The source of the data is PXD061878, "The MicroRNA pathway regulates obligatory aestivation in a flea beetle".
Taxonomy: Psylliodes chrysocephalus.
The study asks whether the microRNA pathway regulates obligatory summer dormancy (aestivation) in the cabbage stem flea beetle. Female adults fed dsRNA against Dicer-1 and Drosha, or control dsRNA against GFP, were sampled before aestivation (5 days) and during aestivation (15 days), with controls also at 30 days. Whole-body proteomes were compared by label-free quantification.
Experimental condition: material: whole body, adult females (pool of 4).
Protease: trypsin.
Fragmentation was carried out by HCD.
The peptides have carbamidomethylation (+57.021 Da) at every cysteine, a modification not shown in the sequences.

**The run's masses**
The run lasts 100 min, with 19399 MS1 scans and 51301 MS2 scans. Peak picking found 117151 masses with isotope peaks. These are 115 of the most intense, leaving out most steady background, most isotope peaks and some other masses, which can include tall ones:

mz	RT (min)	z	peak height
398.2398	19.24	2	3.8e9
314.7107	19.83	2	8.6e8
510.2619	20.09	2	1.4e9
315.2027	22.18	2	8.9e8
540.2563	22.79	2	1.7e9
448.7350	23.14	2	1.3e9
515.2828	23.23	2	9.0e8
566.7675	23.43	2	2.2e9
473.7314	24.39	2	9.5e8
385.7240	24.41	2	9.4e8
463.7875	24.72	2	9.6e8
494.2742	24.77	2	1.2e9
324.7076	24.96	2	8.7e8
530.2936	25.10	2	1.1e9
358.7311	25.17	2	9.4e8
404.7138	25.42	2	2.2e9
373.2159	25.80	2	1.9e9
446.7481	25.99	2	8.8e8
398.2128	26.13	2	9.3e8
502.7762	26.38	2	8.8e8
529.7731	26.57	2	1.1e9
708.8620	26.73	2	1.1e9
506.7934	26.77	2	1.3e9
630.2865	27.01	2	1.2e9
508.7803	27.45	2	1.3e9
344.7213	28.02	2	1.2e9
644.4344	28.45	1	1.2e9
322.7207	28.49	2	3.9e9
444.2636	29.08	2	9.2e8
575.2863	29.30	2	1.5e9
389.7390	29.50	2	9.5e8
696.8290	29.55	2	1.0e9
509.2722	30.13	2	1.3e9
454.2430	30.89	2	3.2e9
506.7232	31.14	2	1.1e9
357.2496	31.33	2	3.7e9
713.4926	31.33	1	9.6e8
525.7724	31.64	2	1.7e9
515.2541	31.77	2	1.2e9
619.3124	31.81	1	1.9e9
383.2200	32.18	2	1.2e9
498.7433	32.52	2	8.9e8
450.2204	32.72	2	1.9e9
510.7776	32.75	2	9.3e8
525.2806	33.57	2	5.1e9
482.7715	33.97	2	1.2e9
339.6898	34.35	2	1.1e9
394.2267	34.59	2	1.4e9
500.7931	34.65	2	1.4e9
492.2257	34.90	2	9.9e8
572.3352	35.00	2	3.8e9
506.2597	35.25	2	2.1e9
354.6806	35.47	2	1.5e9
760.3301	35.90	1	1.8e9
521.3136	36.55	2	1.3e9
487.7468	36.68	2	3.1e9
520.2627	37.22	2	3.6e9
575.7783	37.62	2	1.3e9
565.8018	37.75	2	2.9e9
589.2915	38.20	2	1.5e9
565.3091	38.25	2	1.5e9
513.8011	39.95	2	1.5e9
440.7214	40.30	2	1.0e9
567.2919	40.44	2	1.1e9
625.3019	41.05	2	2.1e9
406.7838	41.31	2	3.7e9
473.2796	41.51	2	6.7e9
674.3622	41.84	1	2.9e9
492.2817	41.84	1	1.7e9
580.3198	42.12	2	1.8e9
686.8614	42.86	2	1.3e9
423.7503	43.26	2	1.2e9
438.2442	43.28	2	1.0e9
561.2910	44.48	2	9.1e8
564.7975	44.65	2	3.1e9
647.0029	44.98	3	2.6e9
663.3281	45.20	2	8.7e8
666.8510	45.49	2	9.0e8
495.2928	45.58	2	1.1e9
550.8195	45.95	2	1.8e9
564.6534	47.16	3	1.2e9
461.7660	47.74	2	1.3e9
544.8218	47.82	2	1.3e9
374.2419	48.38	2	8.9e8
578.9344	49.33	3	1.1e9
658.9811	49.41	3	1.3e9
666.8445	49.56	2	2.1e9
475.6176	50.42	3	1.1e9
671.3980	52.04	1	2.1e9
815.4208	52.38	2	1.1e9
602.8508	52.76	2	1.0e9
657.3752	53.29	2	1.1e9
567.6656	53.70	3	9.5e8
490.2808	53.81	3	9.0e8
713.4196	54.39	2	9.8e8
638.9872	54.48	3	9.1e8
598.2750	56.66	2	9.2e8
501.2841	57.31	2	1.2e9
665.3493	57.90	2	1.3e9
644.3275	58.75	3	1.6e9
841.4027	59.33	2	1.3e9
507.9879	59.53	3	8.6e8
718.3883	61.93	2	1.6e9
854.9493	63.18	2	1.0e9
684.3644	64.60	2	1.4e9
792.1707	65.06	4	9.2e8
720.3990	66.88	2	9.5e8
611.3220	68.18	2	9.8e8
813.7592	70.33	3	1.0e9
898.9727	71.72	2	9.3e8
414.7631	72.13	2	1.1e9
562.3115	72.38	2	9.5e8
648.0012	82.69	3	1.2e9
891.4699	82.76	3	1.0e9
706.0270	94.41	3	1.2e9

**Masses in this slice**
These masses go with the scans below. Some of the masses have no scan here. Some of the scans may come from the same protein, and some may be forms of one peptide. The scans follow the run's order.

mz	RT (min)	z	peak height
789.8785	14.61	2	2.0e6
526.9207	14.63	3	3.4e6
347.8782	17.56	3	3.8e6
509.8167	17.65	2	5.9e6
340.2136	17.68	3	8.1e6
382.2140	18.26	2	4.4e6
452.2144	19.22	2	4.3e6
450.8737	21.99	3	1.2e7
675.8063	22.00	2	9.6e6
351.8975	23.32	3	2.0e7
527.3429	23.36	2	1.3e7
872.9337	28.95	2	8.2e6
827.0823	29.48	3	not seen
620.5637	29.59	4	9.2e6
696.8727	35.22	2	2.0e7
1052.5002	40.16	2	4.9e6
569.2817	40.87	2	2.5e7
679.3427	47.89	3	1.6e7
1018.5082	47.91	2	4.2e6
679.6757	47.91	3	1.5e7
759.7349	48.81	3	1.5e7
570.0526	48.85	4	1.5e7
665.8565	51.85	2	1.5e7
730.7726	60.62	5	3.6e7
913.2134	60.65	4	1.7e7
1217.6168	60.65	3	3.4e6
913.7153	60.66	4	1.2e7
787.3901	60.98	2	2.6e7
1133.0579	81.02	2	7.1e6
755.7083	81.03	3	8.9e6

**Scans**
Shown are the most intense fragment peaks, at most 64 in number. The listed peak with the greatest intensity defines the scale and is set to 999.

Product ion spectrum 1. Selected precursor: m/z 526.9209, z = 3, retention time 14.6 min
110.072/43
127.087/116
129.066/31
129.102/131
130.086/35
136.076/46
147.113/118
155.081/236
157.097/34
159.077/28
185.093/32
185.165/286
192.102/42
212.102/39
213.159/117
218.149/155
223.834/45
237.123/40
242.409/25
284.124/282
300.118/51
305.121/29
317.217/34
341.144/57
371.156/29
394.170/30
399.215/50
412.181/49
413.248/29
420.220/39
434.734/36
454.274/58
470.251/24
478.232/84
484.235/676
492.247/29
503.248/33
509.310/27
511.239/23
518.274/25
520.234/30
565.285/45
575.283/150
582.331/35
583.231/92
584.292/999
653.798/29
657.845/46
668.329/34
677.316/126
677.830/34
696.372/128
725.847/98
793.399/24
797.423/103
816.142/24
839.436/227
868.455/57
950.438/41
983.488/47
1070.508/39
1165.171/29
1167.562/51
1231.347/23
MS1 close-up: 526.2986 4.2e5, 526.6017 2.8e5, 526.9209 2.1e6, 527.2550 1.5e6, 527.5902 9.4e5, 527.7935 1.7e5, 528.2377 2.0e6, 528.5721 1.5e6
Labelled peaks:
147.113: y1 +K
218.149: y2 +A
317.217: y3 +V
454.274: y4 +H
582.331: y5 +Q
696.372: y6 +N
797.423: y7 +T
399.215: y7²⁺
868.455: y8 +A
434.734: y8²⁺
983.488: y9 +D
492.247: y9²⁺
1070.508: y10 +S
1167.562: y11 +P
584.292: y11²⁺
677.316: y13²⁺ +GE
725.847: y14²⁺ +P
484.235: y14³⁺
129.066: b2 +AG
412.181: b5 +PGE
129.102: y1-H2O
130.086: y1-NH3
575.283: y11-H2O²⁺
394.170: b5-H2O
127.087: internal GP-CO
155.081: internal GP
157.097: internal PS-CO
185.093: internal PS
212.102: internal GPG
284.124: internal PGE
300.118: internal PSD
341.144: internal GPGE
371.156: internal GEPS
583.231: internal PGEPSD
110.072: imm H
Possible sequences:
1. AGPGEPSDATNQHVAK, 99%
Source protein: non-specific serine/threonine protein kinase (PSYICH_LOCUS4557, A0A9P0CR31)

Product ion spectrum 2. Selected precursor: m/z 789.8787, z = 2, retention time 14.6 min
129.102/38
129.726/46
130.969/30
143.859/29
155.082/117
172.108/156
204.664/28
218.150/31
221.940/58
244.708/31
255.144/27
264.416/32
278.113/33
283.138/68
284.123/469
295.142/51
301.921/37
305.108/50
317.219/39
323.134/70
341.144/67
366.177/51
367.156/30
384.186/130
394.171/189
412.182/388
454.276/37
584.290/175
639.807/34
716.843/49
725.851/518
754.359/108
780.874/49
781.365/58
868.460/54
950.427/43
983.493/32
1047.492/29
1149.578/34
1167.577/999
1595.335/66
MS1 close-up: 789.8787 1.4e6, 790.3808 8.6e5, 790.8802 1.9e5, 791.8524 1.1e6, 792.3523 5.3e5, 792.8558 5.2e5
Same neutral mass as scan 1, in a different charge state and at about the same time. Shared peaks include that scan's y2, y3, y4, y8, y9, y11, y11²⁺ and y14²⁺.
Labelled peaks:
218.150: y2 +AK
317.219: y3 +V
454.276: y4 +H
868.460: y8
983.493: y9 +D
1167.577: y11 +PS
584.290: y11²⁺
725.851: y14²⁺ +PGE
754.359: y15²⁺ +G
283.138: b4
412.182: b5 +E
129.102: y1-H2O
1149.578: y11-H2O
639.807: y12-H2O²⁺
716.843: y14-H2O²⁺
394.171: b5-H2O
255.144: a4
384.186: a5
780.874: prec-H2O²⁺
781.365: prec-NH3²⁺
155.082: internal GP
284.123: internal PGE
341.144: internal GPGE
Possible sequences:
1. AGPGEPSDATNQHVAK, 99%
Source protein: non-specific serine/threonine protein kinase (PSYICH_LOCUS4557, A0A9P0CR31)

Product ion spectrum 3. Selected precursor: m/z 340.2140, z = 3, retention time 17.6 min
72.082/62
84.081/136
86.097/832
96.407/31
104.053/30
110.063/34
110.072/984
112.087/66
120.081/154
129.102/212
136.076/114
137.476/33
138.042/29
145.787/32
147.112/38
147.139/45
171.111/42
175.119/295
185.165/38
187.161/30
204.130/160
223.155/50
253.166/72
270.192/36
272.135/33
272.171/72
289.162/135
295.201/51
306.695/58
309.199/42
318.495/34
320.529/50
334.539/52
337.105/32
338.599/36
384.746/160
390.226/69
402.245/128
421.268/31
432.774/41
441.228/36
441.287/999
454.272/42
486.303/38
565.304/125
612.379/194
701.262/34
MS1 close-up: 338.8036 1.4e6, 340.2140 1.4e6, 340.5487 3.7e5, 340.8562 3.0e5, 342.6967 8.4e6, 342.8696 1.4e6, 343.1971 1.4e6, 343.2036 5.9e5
Labelled peaks:
175.119: y1 +R
289.162: y2 +N
402.245: y3 +I
612.379: y5 +PL
306.695: y5²⁺
384.746: y6²⁺ +R
441.287: y7²⁺ +L
204.130: b3²⁺ +HLR
309.199: b5²⁺ +PL
272.135: y2-NH3
432.774: y7-NH3²⁺
390.226: b3-NH3
223.155: a2
334.539: prec-NH3³⁺
270.192: internal LR
86.097: imm L/I
110.072: imm H
112.087: imm R-NH3
Possible sequences:
1. HLRPLINR, 99%
Source protein: non-specific serine/threonine protein kinase (PSYICH_LOCUS4557, A0A9P0CR31)

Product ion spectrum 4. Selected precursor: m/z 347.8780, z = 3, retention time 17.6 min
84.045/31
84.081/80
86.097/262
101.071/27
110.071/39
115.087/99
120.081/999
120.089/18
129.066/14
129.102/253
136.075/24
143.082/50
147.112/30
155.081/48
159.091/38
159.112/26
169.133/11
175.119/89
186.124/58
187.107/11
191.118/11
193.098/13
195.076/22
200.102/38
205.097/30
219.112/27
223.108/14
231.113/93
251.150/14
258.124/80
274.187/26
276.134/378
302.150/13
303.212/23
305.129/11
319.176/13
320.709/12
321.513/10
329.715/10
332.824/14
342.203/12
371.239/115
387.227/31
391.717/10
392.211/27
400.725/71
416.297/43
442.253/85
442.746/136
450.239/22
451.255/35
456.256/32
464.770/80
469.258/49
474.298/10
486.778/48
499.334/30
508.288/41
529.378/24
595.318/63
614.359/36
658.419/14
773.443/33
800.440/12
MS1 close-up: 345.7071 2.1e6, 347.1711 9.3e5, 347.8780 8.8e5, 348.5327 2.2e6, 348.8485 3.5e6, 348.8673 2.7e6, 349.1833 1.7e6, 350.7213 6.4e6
Labelled peaks:
175.119: y1 +R
274.187: y2 +V
371.239: y3 +P
186.124: y3²⁺
499.334: y4 +K
614.359: y5 +D
800.440: y6 +W
400.725: y6²⁺
464.770: y7²⁺ +K
391.717: y6-H2O²⁺
392.211: y6-NH3²⁺
456.256: y7-NH3²⁺
342.203: prec-NH3³⁺
84.081: imm K-NH3
86.097: imm L/I
159.091: imm W
Possible sequences:
1. LKWDKPVR, 99%
Source protein: non-specific serine/threonine protein kinase (PSYICH_LOCUS4557, A0A9P0CR31)

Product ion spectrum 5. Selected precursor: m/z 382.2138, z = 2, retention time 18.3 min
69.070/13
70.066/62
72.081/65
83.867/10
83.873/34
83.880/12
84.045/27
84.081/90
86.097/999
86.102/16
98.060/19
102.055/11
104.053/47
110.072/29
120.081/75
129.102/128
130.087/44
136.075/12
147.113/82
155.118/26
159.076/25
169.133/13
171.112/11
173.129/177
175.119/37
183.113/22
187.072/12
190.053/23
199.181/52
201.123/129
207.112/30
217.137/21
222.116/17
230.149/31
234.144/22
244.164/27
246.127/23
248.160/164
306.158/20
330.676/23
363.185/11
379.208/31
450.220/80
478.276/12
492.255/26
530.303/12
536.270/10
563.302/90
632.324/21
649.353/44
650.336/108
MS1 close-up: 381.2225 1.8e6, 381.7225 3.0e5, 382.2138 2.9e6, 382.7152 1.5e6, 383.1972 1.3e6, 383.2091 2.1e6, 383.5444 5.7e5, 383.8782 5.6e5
Labelled peaks:
147.113: y1 +K
248.160: y2 +T
363.185: y3 +D
450.220: y4 +S
563.302: y5 +L
650.336: y6 +S
201.123: b2 +LS
129.102: y1-H2O
130.087: y1-NH3
230.149: y2-H2O
632.324: y6-H2O
183.113: b2-H2O
173.129: a2
84.081: imm K-NH3
86.097: imm L/I
Possible sequences:
1. LSLSDTK, 95%
Source protein: non-specific serine/threonine protein kinase (PSYICH_LOCUS4557, A0A9P0CR31)

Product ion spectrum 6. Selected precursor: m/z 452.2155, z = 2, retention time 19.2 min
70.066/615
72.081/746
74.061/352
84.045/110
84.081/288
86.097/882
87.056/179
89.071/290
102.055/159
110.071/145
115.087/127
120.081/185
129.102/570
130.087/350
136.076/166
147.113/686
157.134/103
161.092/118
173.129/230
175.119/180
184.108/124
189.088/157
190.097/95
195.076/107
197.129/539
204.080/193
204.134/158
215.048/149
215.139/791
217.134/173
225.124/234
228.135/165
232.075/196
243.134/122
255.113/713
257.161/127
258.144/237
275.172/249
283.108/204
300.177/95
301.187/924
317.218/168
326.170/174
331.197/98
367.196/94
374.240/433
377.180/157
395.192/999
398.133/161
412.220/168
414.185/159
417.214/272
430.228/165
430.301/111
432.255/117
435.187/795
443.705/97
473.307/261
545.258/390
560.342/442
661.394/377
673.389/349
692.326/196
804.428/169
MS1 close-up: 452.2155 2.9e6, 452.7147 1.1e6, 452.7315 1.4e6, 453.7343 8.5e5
Labelled peaks:
147.113: y1 +K
204.134: y2 +G
301.187: y3 +P
430.228: y4 +E
545.258: y5 +D
692.326: y6 +F
395.192: y7²⁺ +P
129.102: y1-H2O
130.087: y1-NH3
412.220: y4-H2O
195.076: b2-NH3
87.056: a1
184.108: a2
443.705: prec-NH3²⁺
70.066: imm P
84.045: imm E-H2O
84.081: imm K-NH3
102.055: imm E
120.081: imm F
Possible sequences:
1. NPFDEPGK, 99%
Source protein: non-specific serine/threonine protein kinase (PSYICH_LOCUS4557, A0A9P0CR31)

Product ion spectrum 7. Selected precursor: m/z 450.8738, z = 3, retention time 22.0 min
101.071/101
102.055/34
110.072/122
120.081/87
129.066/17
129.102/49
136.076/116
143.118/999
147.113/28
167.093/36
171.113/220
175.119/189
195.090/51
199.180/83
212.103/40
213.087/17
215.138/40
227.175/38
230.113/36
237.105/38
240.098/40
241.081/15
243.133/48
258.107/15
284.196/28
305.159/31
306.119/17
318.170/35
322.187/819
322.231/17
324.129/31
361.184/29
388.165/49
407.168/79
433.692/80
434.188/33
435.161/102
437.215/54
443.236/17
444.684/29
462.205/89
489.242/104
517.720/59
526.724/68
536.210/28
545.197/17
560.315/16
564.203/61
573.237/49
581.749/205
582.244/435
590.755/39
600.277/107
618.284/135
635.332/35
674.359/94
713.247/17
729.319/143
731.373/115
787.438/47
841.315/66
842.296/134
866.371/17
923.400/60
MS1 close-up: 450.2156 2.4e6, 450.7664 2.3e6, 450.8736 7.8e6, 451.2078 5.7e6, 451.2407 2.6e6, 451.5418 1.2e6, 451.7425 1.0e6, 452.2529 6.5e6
Labelled peaks:
175.119: y1 +R
322.187: y2 +F
437.215: y3 +D
600.277: y4 +Y
729.319: y5 +E
866.371: y6 +H
433.692: y6²⁺
923.400: y7 +G
462.205: y7²⁺
526.724: y8²⁺ +E
590.755: y9²⁺ +Q
171.113: b2 +GL
305.159: y2-NH3
517.720: y8-H2O²⁺
581.749: y9-H2O²⁺
582.244: y9-NH3²⁺
143.118: a2
230.113: internal QE-CO
240.098: internal QE-H2O
258.107: internal QE
306.119: internal EGH-H2O
324.129: internal EGH
545.197: internal HEYD
101.071: imm Q
102.055: imm E
110.072: imm H
120.081: imm F
136.076: imm Y
Possible sequences:
1. GLQEGHEYDFR, 99%
Source protein: non-specific serine/threonine protein kinase (PSYICH_LOCUS4557, A0A9P0CR31)

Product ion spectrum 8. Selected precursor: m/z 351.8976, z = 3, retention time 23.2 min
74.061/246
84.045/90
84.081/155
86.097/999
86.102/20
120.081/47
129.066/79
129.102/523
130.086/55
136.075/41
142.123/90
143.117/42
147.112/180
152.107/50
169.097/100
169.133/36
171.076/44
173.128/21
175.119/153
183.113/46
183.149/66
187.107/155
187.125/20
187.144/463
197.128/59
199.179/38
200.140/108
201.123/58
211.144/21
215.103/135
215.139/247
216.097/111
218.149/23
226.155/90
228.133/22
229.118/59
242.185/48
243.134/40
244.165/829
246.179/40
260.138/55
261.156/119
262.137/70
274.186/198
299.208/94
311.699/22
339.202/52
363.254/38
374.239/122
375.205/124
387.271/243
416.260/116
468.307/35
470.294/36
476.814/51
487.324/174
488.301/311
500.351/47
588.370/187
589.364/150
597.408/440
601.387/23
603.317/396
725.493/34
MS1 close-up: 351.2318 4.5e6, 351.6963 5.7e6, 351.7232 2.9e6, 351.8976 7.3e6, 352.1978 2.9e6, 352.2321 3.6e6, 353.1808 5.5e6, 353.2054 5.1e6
Labelled peaks:
175.119: y1 +R
274.186: y2 +V
387.271: y3 +I
500.351: y4 +I
597.408: y5 +P
299.208: y5²⁺
725.493: y6 +K
363.254: y6²⁺
476.814: y8²⁺ +NL
216.097: b2 +TN
468.307: y8-NH3²⁺
74.061: a1
84.081: imm K-NH3
86.097: imm L/I
Possible sequences:
1. TNLKPIIVR, 99%
Source protein: non-specific serine/threonine protein kinase (PSYICH_LOCUS4557, A0A9P0CR31)

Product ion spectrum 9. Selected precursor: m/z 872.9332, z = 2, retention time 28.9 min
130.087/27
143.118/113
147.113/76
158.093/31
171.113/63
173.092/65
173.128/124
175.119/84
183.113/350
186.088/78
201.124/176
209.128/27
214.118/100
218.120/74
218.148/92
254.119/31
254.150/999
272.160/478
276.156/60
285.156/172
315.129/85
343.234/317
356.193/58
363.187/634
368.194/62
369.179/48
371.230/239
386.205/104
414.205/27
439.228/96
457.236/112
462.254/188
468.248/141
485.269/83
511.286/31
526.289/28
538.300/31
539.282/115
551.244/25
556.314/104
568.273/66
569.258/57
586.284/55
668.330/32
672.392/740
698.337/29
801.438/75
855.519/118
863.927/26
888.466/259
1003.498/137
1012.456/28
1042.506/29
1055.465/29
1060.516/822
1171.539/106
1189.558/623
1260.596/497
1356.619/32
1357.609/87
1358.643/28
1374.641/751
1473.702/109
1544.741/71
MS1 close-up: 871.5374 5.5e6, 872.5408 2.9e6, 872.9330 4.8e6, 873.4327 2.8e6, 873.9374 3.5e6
Labelled peaks:
147.113: y1 +K
276.156: y2 +E
363.187: y3 +S
462.254: y4 +V
672.392: y6 +PL
801.438: y7 +E
888.466: y8 +S
1003.498: y9 +D
1060.516: y10 +G
1189.558: y11 +E
1260.596: y12 +A
1374.641: y13 +N
1473.702: y14 +V
1544.741: y15 +A
201.124: b2 +VT
272.160: b3 +A
371.230: b4 +V
485.269: b5 +N
556.314: b6 +A
130.087: y1-NH3
1042.506: y10-H2O
1171.539: y11-H2O
586.284: y11-H2O²⁺
1356.619: y13-H2O
1357.609: y13-NH3
183.113: b2-H2O
254.150: b3-H2O
468.248: b5-NH3
538.300: b6-H2O
539.282: b6-NH3
668.330: b7-NH3
1055.465: b11-H2O
173.128: a2
343.234: a4
863.927: prec-H2O²⁺
143.118: internal AV-CO
158.093: internal NA-CO
171.113: internal AV
173.092: internal TA
186.088: internal NA
214.118: internal VN
285.156: internal AVN
315.129: internal NAE
356.193: internal AVNA
386.205: internal TAVN
526.289: internal PLVSE
Possible sequences:
1. VTAVNAEGDSEPLVSEK, 99%
Source protein: non-specific serine/threonine protein kinase (PSYICH_LOCUS4557, A0A9P0CR31)

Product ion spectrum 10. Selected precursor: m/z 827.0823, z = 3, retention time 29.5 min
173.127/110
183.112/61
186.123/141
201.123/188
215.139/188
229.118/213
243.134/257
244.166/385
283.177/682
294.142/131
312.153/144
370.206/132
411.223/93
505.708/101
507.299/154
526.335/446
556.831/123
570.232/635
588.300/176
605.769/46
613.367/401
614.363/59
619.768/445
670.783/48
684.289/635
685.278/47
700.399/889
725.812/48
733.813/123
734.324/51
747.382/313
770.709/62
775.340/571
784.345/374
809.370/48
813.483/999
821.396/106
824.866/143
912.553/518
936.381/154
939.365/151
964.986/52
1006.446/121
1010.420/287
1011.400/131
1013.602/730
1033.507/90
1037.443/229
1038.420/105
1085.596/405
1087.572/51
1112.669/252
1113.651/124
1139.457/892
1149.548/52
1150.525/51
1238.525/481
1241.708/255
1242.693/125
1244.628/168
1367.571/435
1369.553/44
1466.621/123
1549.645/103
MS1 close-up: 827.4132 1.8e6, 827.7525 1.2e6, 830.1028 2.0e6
Labelled peaks:
244.166: y2 +PK
526.335: y5 +PGK
613.367: y6 +S
700.399: y7 +S
813.483: y8 +L
912.553: y9 +V
1013.602: y10 +T
507.299: y10²⁺
1112.669: y11 +V
556.831: y11²⁺
1241.708: y12 +E
964.986: y19²⁺
1033.507: y20²⁺ +H
939.365: b9
1010.420: b10 +A
505.708: b10²⁺
1139.457: b11 +E
570.232: b11²⁺
1238.525: b12 +V
619.768: b12²⁺
1367.571: b13 +E
684.289: b13²⁺
1466.621: b14 +V
733.813: b14²⁺
784.345: b15²⁺ +T
775.340: b15-H2O²⁺
824.866: b16-H2O²⁺
821.396: prec-NH3³⁺
173.127: internal VT-CO
183.112: internal VT-H2O
186.123: internal GK
201.123: internal VT
229.118: internal EV
283.177: internal PGK
370.206: internal SPGK
Possible sequences:
1. AVNEHGSDEAEVEVTVLSSPGKPK, 99%
Source protein: non-specific serine/threonine protein kinase (PSYICH_LOCUS4557, A0A9P0CR31)

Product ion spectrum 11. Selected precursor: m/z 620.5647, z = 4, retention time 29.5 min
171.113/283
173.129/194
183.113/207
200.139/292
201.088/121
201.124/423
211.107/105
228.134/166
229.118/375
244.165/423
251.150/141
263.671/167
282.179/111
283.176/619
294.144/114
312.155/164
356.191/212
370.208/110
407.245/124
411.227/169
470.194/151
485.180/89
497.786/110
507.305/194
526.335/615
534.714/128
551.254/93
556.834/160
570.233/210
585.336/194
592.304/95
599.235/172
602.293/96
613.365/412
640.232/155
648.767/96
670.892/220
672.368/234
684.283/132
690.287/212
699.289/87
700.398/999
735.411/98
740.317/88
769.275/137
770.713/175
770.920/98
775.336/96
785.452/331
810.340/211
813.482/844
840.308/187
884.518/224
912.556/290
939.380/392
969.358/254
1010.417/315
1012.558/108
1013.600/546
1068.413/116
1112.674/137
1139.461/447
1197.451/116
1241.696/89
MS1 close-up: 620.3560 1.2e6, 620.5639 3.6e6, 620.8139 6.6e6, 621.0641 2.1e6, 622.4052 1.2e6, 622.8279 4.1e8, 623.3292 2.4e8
The same neutral mass as scan 10, in a different charge state and at about the same time. Recurring here: scan 10's y7, y8, y9, y10, y10²⁺, y11, y11²⁺ and y12.
Labelled peaks:
244.165: y2 +PK
526.335: y5 +PGK
263.671: y5²⁺
613.365: y6 +S
700.398: y7 +S
813.482: y8 +L
407.245: y8²⁺
912.556: y9 +V
1013.600: y10 +T
507.305: y10²⁺
1112.674: y11 +V
556.834: y11²⁺
1241.696: y12 +E
670.892: y13²⁺ +V
735.411: y14²⁺ +E
171.113: b2 +AV
551.254: b5 +NEH
810.340: b8 +GSD
939.380: b9 +E
470.194: b9²⁺
1010.417: b10 +A
1139.461: b11 +E
570.233: b11²⁺
684.283: b13²⁺ +VE
775.336: b15-H2O²⁺
173.129: internal VT-CO
183.113: internal VT-H2O
201.088: internal EA
201.124: internal VT
211.107: internal EV-H2O
229.118: internal EV
283.176: internal PGK
370.208: internal SPGK
Possible sequences:
1. AVNEHGSDEAEVEVTVLSSPGKPK, 99%
Source protein: non-specific serine/threonine protein kinase (PSYICH_LOCUS4557, A0A9P0CR31)

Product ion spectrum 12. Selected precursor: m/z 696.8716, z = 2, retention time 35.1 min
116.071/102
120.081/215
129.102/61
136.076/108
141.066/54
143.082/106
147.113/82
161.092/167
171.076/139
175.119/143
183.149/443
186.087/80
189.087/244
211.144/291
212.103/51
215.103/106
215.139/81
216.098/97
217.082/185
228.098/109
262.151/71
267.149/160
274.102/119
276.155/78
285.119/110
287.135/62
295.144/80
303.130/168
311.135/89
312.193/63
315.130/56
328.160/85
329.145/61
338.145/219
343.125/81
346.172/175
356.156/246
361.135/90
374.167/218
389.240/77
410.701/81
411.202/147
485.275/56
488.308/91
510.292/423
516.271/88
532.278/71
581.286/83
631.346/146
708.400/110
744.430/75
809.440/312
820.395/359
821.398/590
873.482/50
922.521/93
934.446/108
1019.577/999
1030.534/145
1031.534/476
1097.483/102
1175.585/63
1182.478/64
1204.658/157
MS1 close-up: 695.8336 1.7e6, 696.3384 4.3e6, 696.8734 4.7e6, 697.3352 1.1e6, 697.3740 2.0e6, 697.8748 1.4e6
Labelled peaks:
147.113: y1 +K
276.155: y2 +E
389.240: y3 +I
488.308: y4 +V
708.400: y6 +GY
809.440: y7 +T
922.521: y8 +I
1019.577: y9 +P
510.292: y9²⁺
1204.658: y12 +GGA
189.087: b2 +ST
303.130: b4 +GG
374.167: b5 +A
129.102: y1-H2O
171.076: b2-H2O
228.098: b3-H2O
285.119: b4-H2O
356.156: b5-H2O
161.092: a2
346.172: a5
186.087: internal GGA
216.098: internal TGG
287.135: internal TGGA
312.193: internal PIT
532.278: internal PITGY
631.346: internal PITGYV
136.076: imm Y
Possible sequences:
1. STGGAPITGYVIEK, 99%
Source protein: non-specific serine/threonine protein kinase (PSYICH_LOCUS4557, A0A9P0CR31)
Looks chimeric with: TDGSPLPSNAFER, 2+, precursor 695.83. Ions: y1 175.119, b2 217.082, b3 274.102, b4 361.135, y7 820.395, y9 1030.534

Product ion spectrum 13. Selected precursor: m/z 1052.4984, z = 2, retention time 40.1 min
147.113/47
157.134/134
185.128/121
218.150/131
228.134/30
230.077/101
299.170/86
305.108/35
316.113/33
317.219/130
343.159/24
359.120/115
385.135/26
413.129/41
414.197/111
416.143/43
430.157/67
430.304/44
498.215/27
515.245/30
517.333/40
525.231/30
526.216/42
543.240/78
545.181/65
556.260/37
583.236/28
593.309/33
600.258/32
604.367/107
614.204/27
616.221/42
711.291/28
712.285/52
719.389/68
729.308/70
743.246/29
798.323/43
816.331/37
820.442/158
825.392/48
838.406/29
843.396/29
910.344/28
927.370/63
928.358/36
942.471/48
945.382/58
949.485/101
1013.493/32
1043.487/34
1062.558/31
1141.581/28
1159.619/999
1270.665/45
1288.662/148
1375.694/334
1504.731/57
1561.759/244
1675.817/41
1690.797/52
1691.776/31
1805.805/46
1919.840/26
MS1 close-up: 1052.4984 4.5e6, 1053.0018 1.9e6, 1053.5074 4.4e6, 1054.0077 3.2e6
Labelled peaks:
147.113: y1 +K
218.150: y2 +A
317.219: y3 +V
430.304: y4 +I
517.333: y5 +S
604.367: y6 +S
719.389: y7 +D
820.442: y8 +T
949.485: y9 +E
1062.558: y10 +L
1159.619: y11 +P
1288.662: y12 +E
1375.694: y13 +S
1504.731: y14 +E
1561.759: y15 +G
1690.797: y16 +E
1805.805: y17 +D
185.128: b2 +AI
299.170: b3 +N
414.197: b4 +D
543.240: b5 +E
600.258: b6 +G
729.308: b7 +E
816.331: b8 +S
945.382: b9 +E
1270.665: y12-H2O
525.231: b5-H2O
526.216: b5-NH3
583.236: b6-NH3
711.291: b7-H2O
712.285: b7-NH3
798.323: b8-H2O
927.370: b9-H2O
928.358: b9-NH3
157.134: a2
515.245: a5
1043.487: prec-H2O²⁺
228.134: internal IN
230.077: internal ND
316.113: internal EGE
343.159: internal IND
359.120: internal NDE
416.143: internal NDEG
556.260: internal PLETD
Possible sequences:
1. AINDEGESEPLETDSSIVAK, 99%
Source protein: non-specific serine/threonine protein kinase (PSYICH_LOCUS4557, A0A9P0CR31)

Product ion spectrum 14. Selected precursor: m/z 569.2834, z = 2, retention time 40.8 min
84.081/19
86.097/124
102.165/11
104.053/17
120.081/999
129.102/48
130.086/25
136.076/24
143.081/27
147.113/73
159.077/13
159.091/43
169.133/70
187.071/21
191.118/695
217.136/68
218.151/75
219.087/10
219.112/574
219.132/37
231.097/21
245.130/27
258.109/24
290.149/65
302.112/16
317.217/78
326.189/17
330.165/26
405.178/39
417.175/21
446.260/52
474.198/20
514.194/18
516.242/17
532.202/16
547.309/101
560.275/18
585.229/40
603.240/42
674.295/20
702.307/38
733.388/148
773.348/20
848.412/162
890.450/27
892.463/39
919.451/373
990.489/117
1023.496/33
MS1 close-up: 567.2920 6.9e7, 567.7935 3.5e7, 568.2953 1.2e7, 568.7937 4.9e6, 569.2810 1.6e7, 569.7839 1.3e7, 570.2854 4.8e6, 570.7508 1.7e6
Labelled peaks:
147.113: y1 +K
218.151: y2 +A
317.217: y3 +V
446.260: y4 +E
547.309: y5 +T
733.388: y6 +W
848.412: y7 +D
919.451: y8 +A
990.489: y9 +A
219.112: b2 +FA
290.149: b3 +A
405.178: b4 +D
129.102: y1-H2O
130.086: y1-NH3
674.295: b6-H2O
191.118: a2
560.275: prec-H2O²⁺
143.081: internal AA
159.077: internal AD-CO
187.071: internal AD
231.097: internal TE
258.109: internal AAD
302.112: internal DW
330.165: internal TEV
417.175: internal WTE
474.198: internal ADWT
516.242: internal WTEV
532.202: internal DWTE
84.081: imm K-NH3
120.081: imm F
159.091: imm W
Possible sequences:
1. FAADWTEVAK, 99%
Source protein: non-specific serine/threonine protein kinase (PSYICH_LOCUS4557, A0A9P0CR31)

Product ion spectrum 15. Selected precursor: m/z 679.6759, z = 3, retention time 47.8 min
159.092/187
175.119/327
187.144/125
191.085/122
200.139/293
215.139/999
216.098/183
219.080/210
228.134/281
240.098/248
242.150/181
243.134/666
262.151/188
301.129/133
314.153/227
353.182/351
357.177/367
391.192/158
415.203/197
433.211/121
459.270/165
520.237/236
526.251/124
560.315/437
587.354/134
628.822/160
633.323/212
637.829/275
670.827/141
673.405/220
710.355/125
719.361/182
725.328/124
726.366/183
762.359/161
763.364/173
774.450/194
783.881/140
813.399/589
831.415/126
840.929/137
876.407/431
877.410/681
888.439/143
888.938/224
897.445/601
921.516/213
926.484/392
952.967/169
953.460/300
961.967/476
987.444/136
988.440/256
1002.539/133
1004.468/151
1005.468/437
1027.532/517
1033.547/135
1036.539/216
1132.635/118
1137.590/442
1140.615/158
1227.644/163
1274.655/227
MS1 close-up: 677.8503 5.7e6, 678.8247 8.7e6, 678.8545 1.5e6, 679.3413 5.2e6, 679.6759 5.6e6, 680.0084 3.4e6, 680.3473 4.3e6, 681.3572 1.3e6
Labelled peaks:
175.119: y1 +R
459.270: y4 +NAV
560.315: y5 +T
673.405: y6 +L
774.450: y7 +T
921.516: y8 +F
1036.539: y9 +D
1137.590: y10 +T
1274.655: y11 +H
637.829: y11²⁺
719.361: y12²⁺ +Y
783.881: y13²⁺ +E
897.445: y15²⁺ +NL
961.967: y16²⁺ +E
243.134: b2 +IE
357.177: b3 +N
628.822: y11-H2O²⁺
710.355: y12-H2O²⁺
831.415: y14-H2O²⁺
888.439: y15-H2O²⁺
888.938: y15-NH3²⁺
952.967: y16-H2O²⁺
953.460: y16-NH3²⁺
215.139: a2
200.139: internal NL-CO
216.098: internal TN
228.134: internal NL
301.129: internal YH
520.237: internal NLEY
Possible sequences:
1. IENLEYHTDFTLTNAVR as its M+1 isotope, 99%
Source protein: non-specific serine/threonine protein kinase (PSYICH_LOCUS4557, A0A9P0CR31)

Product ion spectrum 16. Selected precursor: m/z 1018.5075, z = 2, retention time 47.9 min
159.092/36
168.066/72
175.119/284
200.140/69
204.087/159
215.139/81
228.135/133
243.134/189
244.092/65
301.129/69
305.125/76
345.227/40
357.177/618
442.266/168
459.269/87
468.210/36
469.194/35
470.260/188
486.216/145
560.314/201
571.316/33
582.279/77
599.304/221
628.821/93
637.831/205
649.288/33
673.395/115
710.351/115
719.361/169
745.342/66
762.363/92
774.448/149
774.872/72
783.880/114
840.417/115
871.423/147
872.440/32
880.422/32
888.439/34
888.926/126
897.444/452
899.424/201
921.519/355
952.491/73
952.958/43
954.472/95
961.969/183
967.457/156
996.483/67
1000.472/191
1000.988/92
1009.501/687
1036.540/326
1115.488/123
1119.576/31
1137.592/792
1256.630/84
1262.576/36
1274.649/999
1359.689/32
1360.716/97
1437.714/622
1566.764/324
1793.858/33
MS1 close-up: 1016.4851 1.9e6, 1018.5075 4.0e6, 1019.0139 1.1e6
Labelled peaks:
175.119: y1 +R
345.227: y3 +AV
459.269: y4 +N
560.314: y5 +T
673.395: y6 +L
774.448: y7 +T
921.519: y8 +F
1036.540: y9 +D
1137.592: y10 +T
1274.649: y11 +H
637.831: y11²⁺
1437.714: y12 +Y
719.361: y12²⁺
1566.764: y13 +E
783.880: y13²⁺
840.417: y14²⁺ +L
897.444: y15²⁺ +N
961.969: y16²⁺ +E
243.134: b2 +IE
357.177: b3 +N
470.260: b4 +L
599.304: b5 +E
762.363: b6 +Y
899.424: b7 +H
1000.472: b8 +T
1115.488: b9 +D
1262.576: b10 +F
1119.576: y10-H2O
1256.630: y11-H2O
628.821: y11-H2O²⁺
710.351: y12-H2O²⁺
774.872: y13-H2O²⁺
888.439: y15-H2O²⁺
888.926: y15-NH3²⁺
952.958: y16-H2O²⁺
582.279: b5-NH3
745.342: b6-NH3
215.139: a2
442.266: a4
1009.501: prec-H2O²⁺
200.140: internal NL-CO
228.135: internal NL
244.092: internal EN
301.129: internal YH
486.216: internal ENLE
Possible sequences:
1. IENLEYHTDFTLTNAVR, 99%
Source protein: non-specific serine/threonine protein kinase (PSYICH_LOCUS4557, A0A9P0CR31)

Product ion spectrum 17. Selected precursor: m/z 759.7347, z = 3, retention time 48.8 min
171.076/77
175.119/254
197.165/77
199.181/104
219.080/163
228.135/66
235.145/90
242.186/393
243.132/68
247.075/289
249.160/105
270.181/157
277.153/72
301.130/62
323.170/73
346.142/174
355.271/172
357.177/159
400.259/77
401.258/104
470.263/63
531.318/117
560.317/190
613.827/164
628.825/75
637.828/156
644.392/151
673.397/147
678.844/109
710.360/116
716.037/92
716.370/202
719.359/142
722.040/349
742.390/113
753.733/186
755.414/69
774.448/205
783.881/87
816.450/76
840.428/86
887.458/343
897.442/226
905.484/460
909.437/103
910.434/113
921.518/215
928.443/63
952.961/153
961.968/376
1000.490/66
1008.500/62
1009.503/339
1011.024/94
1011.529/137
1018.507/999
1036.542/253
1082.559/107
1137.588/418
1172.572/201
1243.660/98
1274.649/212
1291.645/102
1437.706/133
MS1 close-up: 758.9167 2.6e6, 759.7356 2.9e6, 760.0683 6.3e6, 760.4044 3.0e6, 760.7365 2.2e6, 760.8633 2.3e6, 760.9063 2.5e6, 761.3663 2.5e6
Compared with scan 16, this peptide measures about 241.18 Da heavier. Shared peaks include that scan's y11, y11²⁺, y12, y12²⁺, y13²⁺, y14²⁺, y15²⁺ and y16²⁺.
Labelled peaks:
175.119: y1 +R
560.317: y5
673.397: y6 +L
774.448: y7 +T
921.518: y8 +F
1036.542: y9 +D
1137.588: y10 +T
1274.649: y11 +H
637.828: y11²⁺
1437.706: y12 +Y
719.359: y12²⁺
783.881: y13²⁺ +E
840.428: y14²⁺ +L
897.442: y15²⁺ +N
961.968: y16²⁺ +E
1018.507: y17²⁺ +I
1082.559: y18²⁺ +K
722.040: y18³⁺
242.186: b2 +IK
355.271: b3 +I
678.844: b11²⁺
628.825: y11-H2O²⁺
710.360: y12-H2O²⁺
952.961: y16-H2O²⁺
1009.503: y17-H2O²⁺
753.733: prec-H2O³⁺
228.135: internal NL
243.132: internal IE
301.130: internal YH
357.177: internal IEN
470.263: internal IENL
Possible sequences:
1. IKIENLEYHTDFTLTNAVR, 99%
Source protein: non-specific serine/threonine protein kinase (PSYICH_LOCUS4557, A0A9P0CR31)

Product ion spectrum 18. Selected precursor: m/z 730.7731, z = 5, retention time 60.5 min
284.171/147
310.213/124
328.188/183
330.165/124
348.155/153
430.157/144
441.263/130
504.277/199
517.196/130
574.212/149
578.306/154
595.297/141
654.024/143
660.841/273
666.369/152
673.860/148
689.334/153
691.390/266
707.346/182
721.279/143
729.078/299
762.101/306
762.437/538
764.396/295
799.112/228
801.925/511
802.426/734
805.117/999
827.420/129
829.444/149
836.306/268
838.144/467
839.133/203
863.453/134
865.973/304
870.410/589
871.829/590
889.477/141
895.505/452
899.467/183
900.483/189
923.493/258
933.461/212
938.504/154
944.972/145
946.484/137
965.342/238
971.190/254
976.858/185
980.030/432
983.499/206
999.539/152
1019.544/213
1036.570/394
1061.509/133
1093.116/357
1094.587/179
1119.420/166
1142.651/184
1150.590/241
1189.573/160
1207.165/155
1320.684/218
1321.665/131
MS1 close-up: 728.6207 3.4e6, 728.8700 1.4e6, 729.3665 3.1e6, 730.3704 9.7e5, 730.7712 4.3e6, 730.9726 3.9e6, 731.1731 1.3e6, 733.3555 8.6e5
Labelled peaks:
284.171: y2 +HK
827.420: y7
1094.587: y10 +GPL
1320.684: y12 +PE
660.841: y12²⁺
801.925: y15²⁺ +PGK
865.973: y16²⁺ +K
923.493: y17²⁺ +D
980.030: y18²⁺ +L
1036.570: y19²⁺ +I
691.390: y19³⁺
1093.116: y20²⁺ +I
729.078: y20³⁺
1142.651: y21²⁺ +V
762.101: y21³⁺
1207.165: y22²⁺ +E
805.117: y22³⁺
838.144: y23³⁺ +V
871.829: y24³⁺ +T
895.505: y25³⁺ +A
938.504: y26³⁺ +E
976.858: y27³⁺ +D
430.157: b4
517.196: b5 +S
574.212: b6 +G
721.279: b7 +F
836.306: b8 +D
965.342: b9 +E
1019.544: y9-H2O
1119.420: b11-H2O
328.188: internal VEV
330.165: internal TVE
762.437: y21³⁺ M+1
802.426: y15²⁺ M+1
Possible sequences:
1. AENDSGFDEATVEVIILDKPGKPEGPLDVTEVHK as its M+1 isotope, 99%
Source protein: non-specific serine/threonine protein kinase (PSYICH_LOCUS4557, A0A9P0CR31)

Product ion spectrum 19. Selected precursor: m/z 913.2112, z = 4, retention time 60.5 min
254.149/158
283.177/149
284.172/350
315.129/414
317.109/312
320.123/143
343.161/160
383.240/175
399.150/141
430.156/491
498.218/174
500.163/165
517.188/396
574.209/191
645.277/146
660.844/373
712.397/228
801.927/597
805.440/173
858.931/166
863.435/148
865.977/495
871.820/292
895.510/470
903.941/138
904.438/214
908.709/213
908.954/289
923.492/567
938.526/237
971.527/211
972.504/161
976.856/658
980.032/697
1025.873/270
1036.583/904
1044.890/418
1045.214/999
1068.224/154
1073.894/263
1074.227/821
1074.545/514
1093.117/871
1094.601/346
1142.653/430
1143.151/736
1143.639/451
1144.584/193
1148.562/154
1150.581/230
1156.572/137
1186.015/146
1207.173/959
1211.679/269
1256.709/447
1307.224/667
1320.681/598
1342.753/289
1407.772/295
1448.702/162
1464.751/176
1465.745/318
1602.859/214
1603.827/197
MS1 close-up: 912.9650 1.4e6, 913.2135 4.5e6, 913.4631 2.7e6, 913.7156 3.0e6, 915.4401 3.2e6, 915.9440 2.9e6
Labelled peaks:
284.172: y2 +HK
383.240: y3 +V
712.397: y6 +VTE
1094.601: y10
1320.681: y12 +PE
660.844: y12²⁺
1602.859: y15 +PGK
801.927: y15²⁺
865.977: y16²⁺ +K
923.492: y17²⁺ +D
980.032: y18²⁺ +L
1036.583: y19²⁺ +I
1093.117: y20²⁺ +I
1142.653: y21²⁺ +V
1207.173: y22²⁺ +E
1256.709: y23²⁺ +V
1307.224: y24²⁺ +T
871.820: y24³⁺
1342.753: y25²⁺ +A
895.510: y25³⁺
938.526: y26³⁺ +E
976.856: y27³⁺ +D
1025.873: y28³⁺ +F
1044.890: y29³⁺ +G
1073.894: y30³⁺ +S
315.129: b3 +AEN
430.156: b4 +D
517.188: b5 +S
574.209: b6 +G
971.527: y18-NH3²⁺
500.163: b5-NH3
1156.572: b22-NH3²⁺
908.709: prec-NH3⁴⁺
283.177: internal KPG
317.109: internal NDS
320.123: internal GFD
908.954: prec-NH3⁴⁺ M+1
1074.227: y30³⁺ M+1
1143.151: y21²⁺ M+1
Possible sequences:
1. AENDSGFDEATVEVIILDKPGKPEGPLDVTEVHK as its M+1 isotope, 99%
Source protein: non-specific serine/threonine protein kinase (PSYICH_LOCUS4557, A0A9P0CR31)

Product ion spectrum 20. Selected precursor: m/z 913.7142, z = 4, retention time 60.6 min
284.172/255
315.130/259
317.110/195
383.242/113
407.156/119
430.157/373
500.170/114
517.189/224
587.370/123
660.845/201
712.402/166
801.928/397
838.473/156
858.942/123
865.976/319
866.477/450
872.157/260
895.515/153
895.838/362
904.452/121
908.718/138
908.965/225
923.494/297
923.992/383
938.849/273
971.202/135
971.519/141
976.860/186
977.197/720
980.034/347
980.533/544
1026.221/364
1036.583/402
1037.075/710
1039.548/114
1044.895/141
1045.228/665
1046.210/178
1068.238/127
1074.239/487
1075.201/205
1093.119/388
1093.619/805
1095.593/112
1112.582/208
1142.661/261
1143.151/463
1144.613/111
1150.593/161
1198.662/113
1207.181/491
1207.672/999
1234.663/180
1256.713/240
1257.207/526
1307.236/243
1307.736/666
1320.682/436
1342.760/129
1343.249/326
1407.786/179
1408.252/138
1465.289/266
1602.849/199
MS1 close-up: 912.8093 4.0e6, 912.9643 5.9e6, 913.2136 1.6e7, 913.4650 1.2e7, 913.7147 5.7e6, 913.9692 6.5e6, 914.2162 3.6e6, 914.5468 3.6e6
Labelled peaks:
284.172: y2 +HK
383.242: y3 +V
712.402: y6 +VTE
1320.682: y12
660.845: y12²⁺
1602.849: y15 +PGK
801.928: y15²⁺
865.976: y16²⁺ +K
923.494: y17²⁺ +D
980.034: y18²⁺ +L
1036.583: y19²⁺ +I
1093.119: y20²⁺ +I
1142.661: y21²⁺ +V
1207.181: y22²⁺ +E
1256.713: y23²⁺ +V
1307.236: y24²⁺ +T
1342.760: y25²⁺ +A
895.515: y25³⁺
976.860: y27³⁺ +DE
1044.895: y29³⁺ +GF
315.130: b3 +AEN
430.157: b4 +D
517.189: b5 +S
971.519: y18-NH3²⁺
1198.662: y22-NH3²⁺
500.170: b5-NH3
908.718: prec-NH3⁴⁺
317.110: internal NDS
407.156: internal DSGF
866.477: y16²⁺ M+1
908.965: prec-NH3⁴⁺ M+1
923.992: y17²⁺ M+1
977.197: y27³⁺ M+1
980.533: y18²⁺ M+1
1045.228: y29³⁺ M+1
1093.619: y20²⁺ M+1
1257.207: y23²⁺ M+1
1307.736: y24²⁺ M+1
Possible sequences:
1. AENDSGFDEATVEVIILDKPGKPEGPLDVTEVHK as its M+3 isotope, 99%
Source protein: non-specific serine/threonine protein kinase (PSYICH_LOCUS4557, A0A9P0CR31)

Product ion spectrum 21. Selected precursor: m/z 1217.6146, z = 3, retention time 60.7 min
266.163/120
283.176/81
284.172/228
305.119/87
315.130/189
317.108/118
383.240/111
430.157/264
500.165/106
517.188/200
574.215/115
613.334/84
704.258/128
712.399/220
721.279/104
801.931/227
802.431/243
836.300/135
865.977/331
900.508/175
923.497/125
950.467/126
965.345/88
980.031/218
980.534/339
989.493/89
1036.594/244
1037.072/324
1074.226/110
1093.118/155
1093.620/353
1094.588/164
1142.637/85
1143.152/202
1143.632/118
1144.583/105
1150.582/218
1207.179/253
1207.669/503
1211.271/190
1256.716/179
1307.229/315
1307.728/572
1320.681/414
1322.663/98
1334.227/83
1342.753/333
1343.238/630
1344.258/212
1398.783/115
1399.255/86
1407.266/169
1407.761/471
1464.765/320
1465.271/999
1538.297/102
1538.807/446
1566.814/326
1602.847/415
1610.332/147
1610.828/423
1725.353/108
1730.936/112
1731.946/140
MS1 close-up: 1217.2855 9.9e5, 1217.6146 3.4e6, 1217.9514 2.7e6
Labelled peaks:
284.172: y2 +HK
383.240: y3 +V
613.334: y5 +TE
712.399: y6 +V
1094.588: y10
1320.681: y12 +PE
1602.847: y15 +PGK
801.931: y15²⁺
1730.936: y16 +K
865.977: y16²⁺
923.497: y17²⁺ +D
980.031: y18²⁺ +L
1093.118: y20²⁺ +II
1142.637: y21²⁺ +V
1207.179: y22²⁺ +E
1256.716: y23²⁺ +V
1307.229: y24²⁺ +T
1342.753: y25²⁺ +A
1407.266: y26²⁺ +E
1464.765: y27²⁺ +D
1538.297: y28²⁺ +F
1566.814: y29²⁺ +G
1610.332: y30²⁺ +S
315.130: b3 +AEN
430.157: b4 +D
517.188: b5 +S
574.215: b6 +G
721.279: b7 +F
836.300: b8 +D
965.345: b9 +E
266.163: y2-H2O
1334.227: y25-NH3²⁺
1398.783: y26-NH3²⁺
500.165: b5-NH3
704.258: b7-NH3
1211.271: prec-NH3³⁺
283.176: internal KPG
317.108: internal NDS
802.431: y15²⁺ M+1
980.534: y18²⁺ M+1
1093.620: y20²⁺ M+1
1307.728: y24²⁺ M+1
1407.761: y26²⁺ M+1
1465.271: y27²⁺ M+1
1538.807: y28²⁺ M+1
1610.828: y30²⁺ M+1
1731.946: y16 M+1
Possible sequences:
1. AENDSGFDEATVEVIILDKPGKPEGPLDVTEVHK as its M+2 isotope, 99%
Source protein: non-specific serine/threonine protein kinase (PSYICH_LOCUS4557, A0A9P0CR31)

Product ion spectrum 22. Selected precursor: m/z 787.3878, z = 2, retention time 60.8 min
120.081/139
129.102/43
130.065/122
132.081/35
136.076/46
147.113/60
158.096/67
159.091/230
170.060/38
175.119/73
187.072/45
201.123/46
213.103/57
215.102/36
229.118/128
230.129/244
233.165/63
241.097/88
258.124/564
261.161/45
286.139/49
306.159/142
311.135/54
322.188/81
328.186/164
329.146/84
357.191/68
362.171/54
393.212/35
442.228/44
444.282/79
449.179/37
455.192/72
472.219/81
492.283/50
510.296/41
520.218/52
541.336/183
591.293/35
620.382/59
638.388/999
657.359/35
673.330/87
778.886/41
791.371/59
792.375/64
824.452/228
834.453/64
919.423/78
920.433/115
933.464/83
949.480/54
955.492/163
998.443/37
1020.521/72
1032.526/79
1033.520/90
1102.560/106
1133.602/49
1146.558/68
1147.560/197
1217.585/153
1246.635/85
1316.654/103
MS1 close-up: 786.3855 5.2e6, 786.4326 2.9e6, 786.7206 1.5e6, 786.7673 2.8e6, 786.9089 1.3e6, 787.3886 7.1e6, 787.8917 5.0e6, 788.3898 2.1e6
Labelled peaks:
147.113: y1 +K
444.282: y4 +PTV
541.336: y5 +P
638.388: y6 +P
824.452: y8 +GE
955.492: y9 +M
1102.560: y10 +F
1217.585: y11 +D
1316.654: y12 +V
258.124: b2 +WA
357.191: b3 +V
472.219: b4 +D
129.102: y1-H2O
620.382: y6-H2O
230.129: a2
187.072: internal GE
201.123: internal TV
215.102: internal VD
286.139: internal AVD
362.171: internal VDF
393.212: internal PPPT
492.283: internal PPPTV
120.081: imm F
159.091: imm W
Possible sequences:
1. WAVDFMGEPPPTVK, 99%
Source protein: non-specific serine/threonine protein kinase (PSYICH_LOCUS4557, A0A9P0CR31)

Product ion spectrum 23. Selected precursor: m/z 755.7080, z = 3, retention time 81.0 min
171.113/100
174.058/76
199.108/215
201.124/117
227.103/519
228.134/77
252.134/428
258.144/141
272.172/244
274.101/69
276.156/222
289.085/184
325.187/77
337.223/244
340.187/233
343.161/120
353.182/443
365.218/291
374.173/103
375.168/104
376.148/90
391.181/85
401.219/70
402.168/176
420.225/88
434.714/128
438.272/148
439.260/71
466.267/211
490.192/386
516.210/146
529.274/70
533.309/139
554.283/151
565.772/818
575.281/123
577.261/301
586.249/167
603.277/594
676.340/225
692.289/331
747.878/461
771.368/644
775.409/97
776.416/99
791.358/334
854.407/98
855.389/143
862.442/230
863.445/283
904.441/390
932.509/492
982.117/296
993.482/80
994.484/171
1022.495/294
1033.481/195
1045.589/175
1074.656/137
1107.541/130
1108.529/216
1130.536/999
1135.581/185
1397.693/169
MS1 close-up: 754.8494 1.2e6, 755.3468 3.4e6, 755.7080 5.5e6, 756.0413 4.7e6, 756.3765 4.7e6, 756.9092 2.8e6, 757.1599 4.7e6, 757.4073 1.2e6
Labelled peaks:
276.156: y2 +EK
391.181: y3 +D
577.261: y4 +W
692.289: y5 +D
791.358: y6 +V
904.441: y7 +I
1033.481: y8 +E
1130.536: y9 +P
565.772: y9²⁺
1397.693: y12 +PGL
747.878: y13²⁺ +P
375.168: b3 +NPY
490.192: b4 +D
603.277: b5 +I
771.368: b7 +PA
1022.495: b10 +PPG
1135.581: b11 +L
258.144: y2-H2O
586.249: b5-NH3
575.281: a5
171.113: internal GL
199.108: internal PE-CO
227.103: internal PE
252.134: internal PPG
340.187: internal LPE
365.218: internal PPGL
376.148: internal PYD
420.225: internal PAPPG
516.210: internal VDWD
533.309: internal PAPPGL
554.283: internal PEIVD
Possible sequences:
1. NPYDIPAPPGLPEIVDWDEK, 99%
Source protein: non-specific serine/threonine protein kinase (PSYICH_LOCUS4557, A0A9P0CR31)

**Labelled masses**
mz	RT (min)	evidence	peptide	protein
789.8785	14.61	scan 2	AGPGEPSDATNQHVAK	non-specific serine/threonine protein kinase (A0A9P0CR31)
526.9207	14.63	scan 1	AGPGEPSDATNQHVAK	non-specific serine/threonine protein kinase (A0A9P0CR31)
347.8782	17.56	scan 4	LKWDKPVR	non-specific serine/threonine protein kinase (A0A9P0CR31)
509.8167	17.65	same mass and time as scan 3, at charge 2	HLRPLINR	non-specific serine/threonine protein kinase (A0A9P0CR31)
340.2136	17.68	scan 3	HLRPLINR	non-specific serine/threonine protein kinase (A0A9P0CR31)
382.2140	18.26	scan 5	LSLSDTK	non-specific serine/threonine protein kinase (A0A9P0CR31)
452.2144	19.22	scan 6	NPFDEPGK	non-specific serine/threonine protein kinase (A0A9P0CR31)
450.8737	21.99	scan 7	GLQEGHEYDFR	non-specific serine/threonine protein kinase (A0A9P0CR31)
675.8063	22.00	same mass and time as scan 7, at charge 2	GLQEGHEYDFR	non-specific serine/threonine protein kinase (A0A9P0CR31)
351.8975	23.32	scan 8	TNLKPIIVR	non-specific serine/threonine protein kinase (A0A9P0CR31)
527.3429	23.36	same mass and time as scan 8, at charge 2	TNLKPIIVR	non-specific serine/threonine protein kinase (A0A9P0CR31)
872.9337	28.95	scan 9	VTAVNAEGDSEPLVSEK	non-specific serine/threonine protein kinase (A0A9P0CR31)
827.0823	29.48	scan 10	AVNEHGSDEAEVEVTVLSSPGKPK	non-specific serine/threonine protein kinase (A0A9P0CR31)
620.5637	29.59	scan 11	AVNEHGSDEAEVEVTVLSSPGKPK	non-specific serine/threonine protein kinase (A0A9P0CR31)
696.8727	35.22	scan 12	STGGAPITGYVIEK	non-specific serine/threonine protein kinase (A0A9P0CR31)
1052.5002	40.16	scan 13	AINDEGESEPLETDSSIVAK	non-specific serine/threonine protein kinase (A0A9P0CR31)
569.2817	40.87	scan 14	FAADWTEVAK	non-specific serine/threonine protein kinase (A0A9P0CR31)
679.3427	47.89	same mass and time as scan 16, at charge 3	IENLEYHTDFTLTNAVR	non-specific serine/threonine protein kinase (A0A9P0CR31)
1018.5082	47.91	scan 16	IENLEYHTDFTLTNAVR	non-specific serine/threonine protein kinase (A0A9P0CR31)
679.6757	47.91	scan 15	IENLEYHTDFTLTNAVR as its M+1 isotope	non-specific serine/threonine protein kinase (A0A9P0CR31)
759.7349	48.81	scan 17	IKIENLEYHTDFTLTNAVR	non-specific serine/threonine protein kinase (A0A9P0CR31)
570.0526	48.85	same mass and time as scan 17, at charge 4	IKIENLEYHTDFTLTNAVR	non-specific serine/threonine protein kinase (A0A9P0CR31)
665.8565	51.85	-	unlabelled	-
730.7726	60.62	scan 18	AENDSGFDEATVEVIILDKPGKPEGPLDVTEVHK as its M+1 isotope	non-specific serine/threonine protein kinase (A0A9P0CR31)
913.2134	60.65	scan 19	AENDSGFDEATVEVIILDKPGKPEGPLDVTEVHK as its M+1 isotope	non-specific serine/threonine protein kinase (A0A9P0CR31)
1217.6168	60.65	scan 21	AENDSGFDEATVEVIILDKPGKPEGPLDVTEVHK as its M+2 isotope	non-specific serine/threonine protein kinase (A0A9P0CR31)
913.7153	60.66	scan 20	AENDSGFDEATVEVIILDKPGKPEGPLDVTEVHK as its M+3 isotope	non-specific serine/threonine protein kinase (A0A9P0CR31)
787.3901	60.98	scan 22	WAVDFMGEPPPTVK	non-specific serine/threonine protein kinase (A0A9P0CR31)
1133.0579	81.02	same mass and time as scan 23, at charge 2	NPYDIPAPPGLPEIVDWDEK	non-specific serine/threonine protein kinase (A0A9P0CR31)
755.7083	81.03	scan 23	NPYDIPAPPGLPEIVDWDEK	non-specific serine/threonine protein kinase (A0A9P0CR31)

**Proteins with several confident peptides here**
- Scans 1, 2, 3, 4, 5, 6, 7, 8, 9, 10, 11, 12, 13, 14, 15, 16, 17, 18, 19, 20, 21, 22 and 23: 17 peptides of non-specific serine/threonine protein kinase (PSYICH_LOCUS4557, A0A9P0CR31). These scans cover residues 2506-2515, 2585-2598, 2613-2631, 2741-2757, 2763-2770, 2874-2882, 2944-2967, 3025-3035, 3038-3057, 3088-3101, 3143-3158, 3161-3168, 3222-3228, 3239-3272, 3355-3374 and 3378-3385 of its 8904 residues.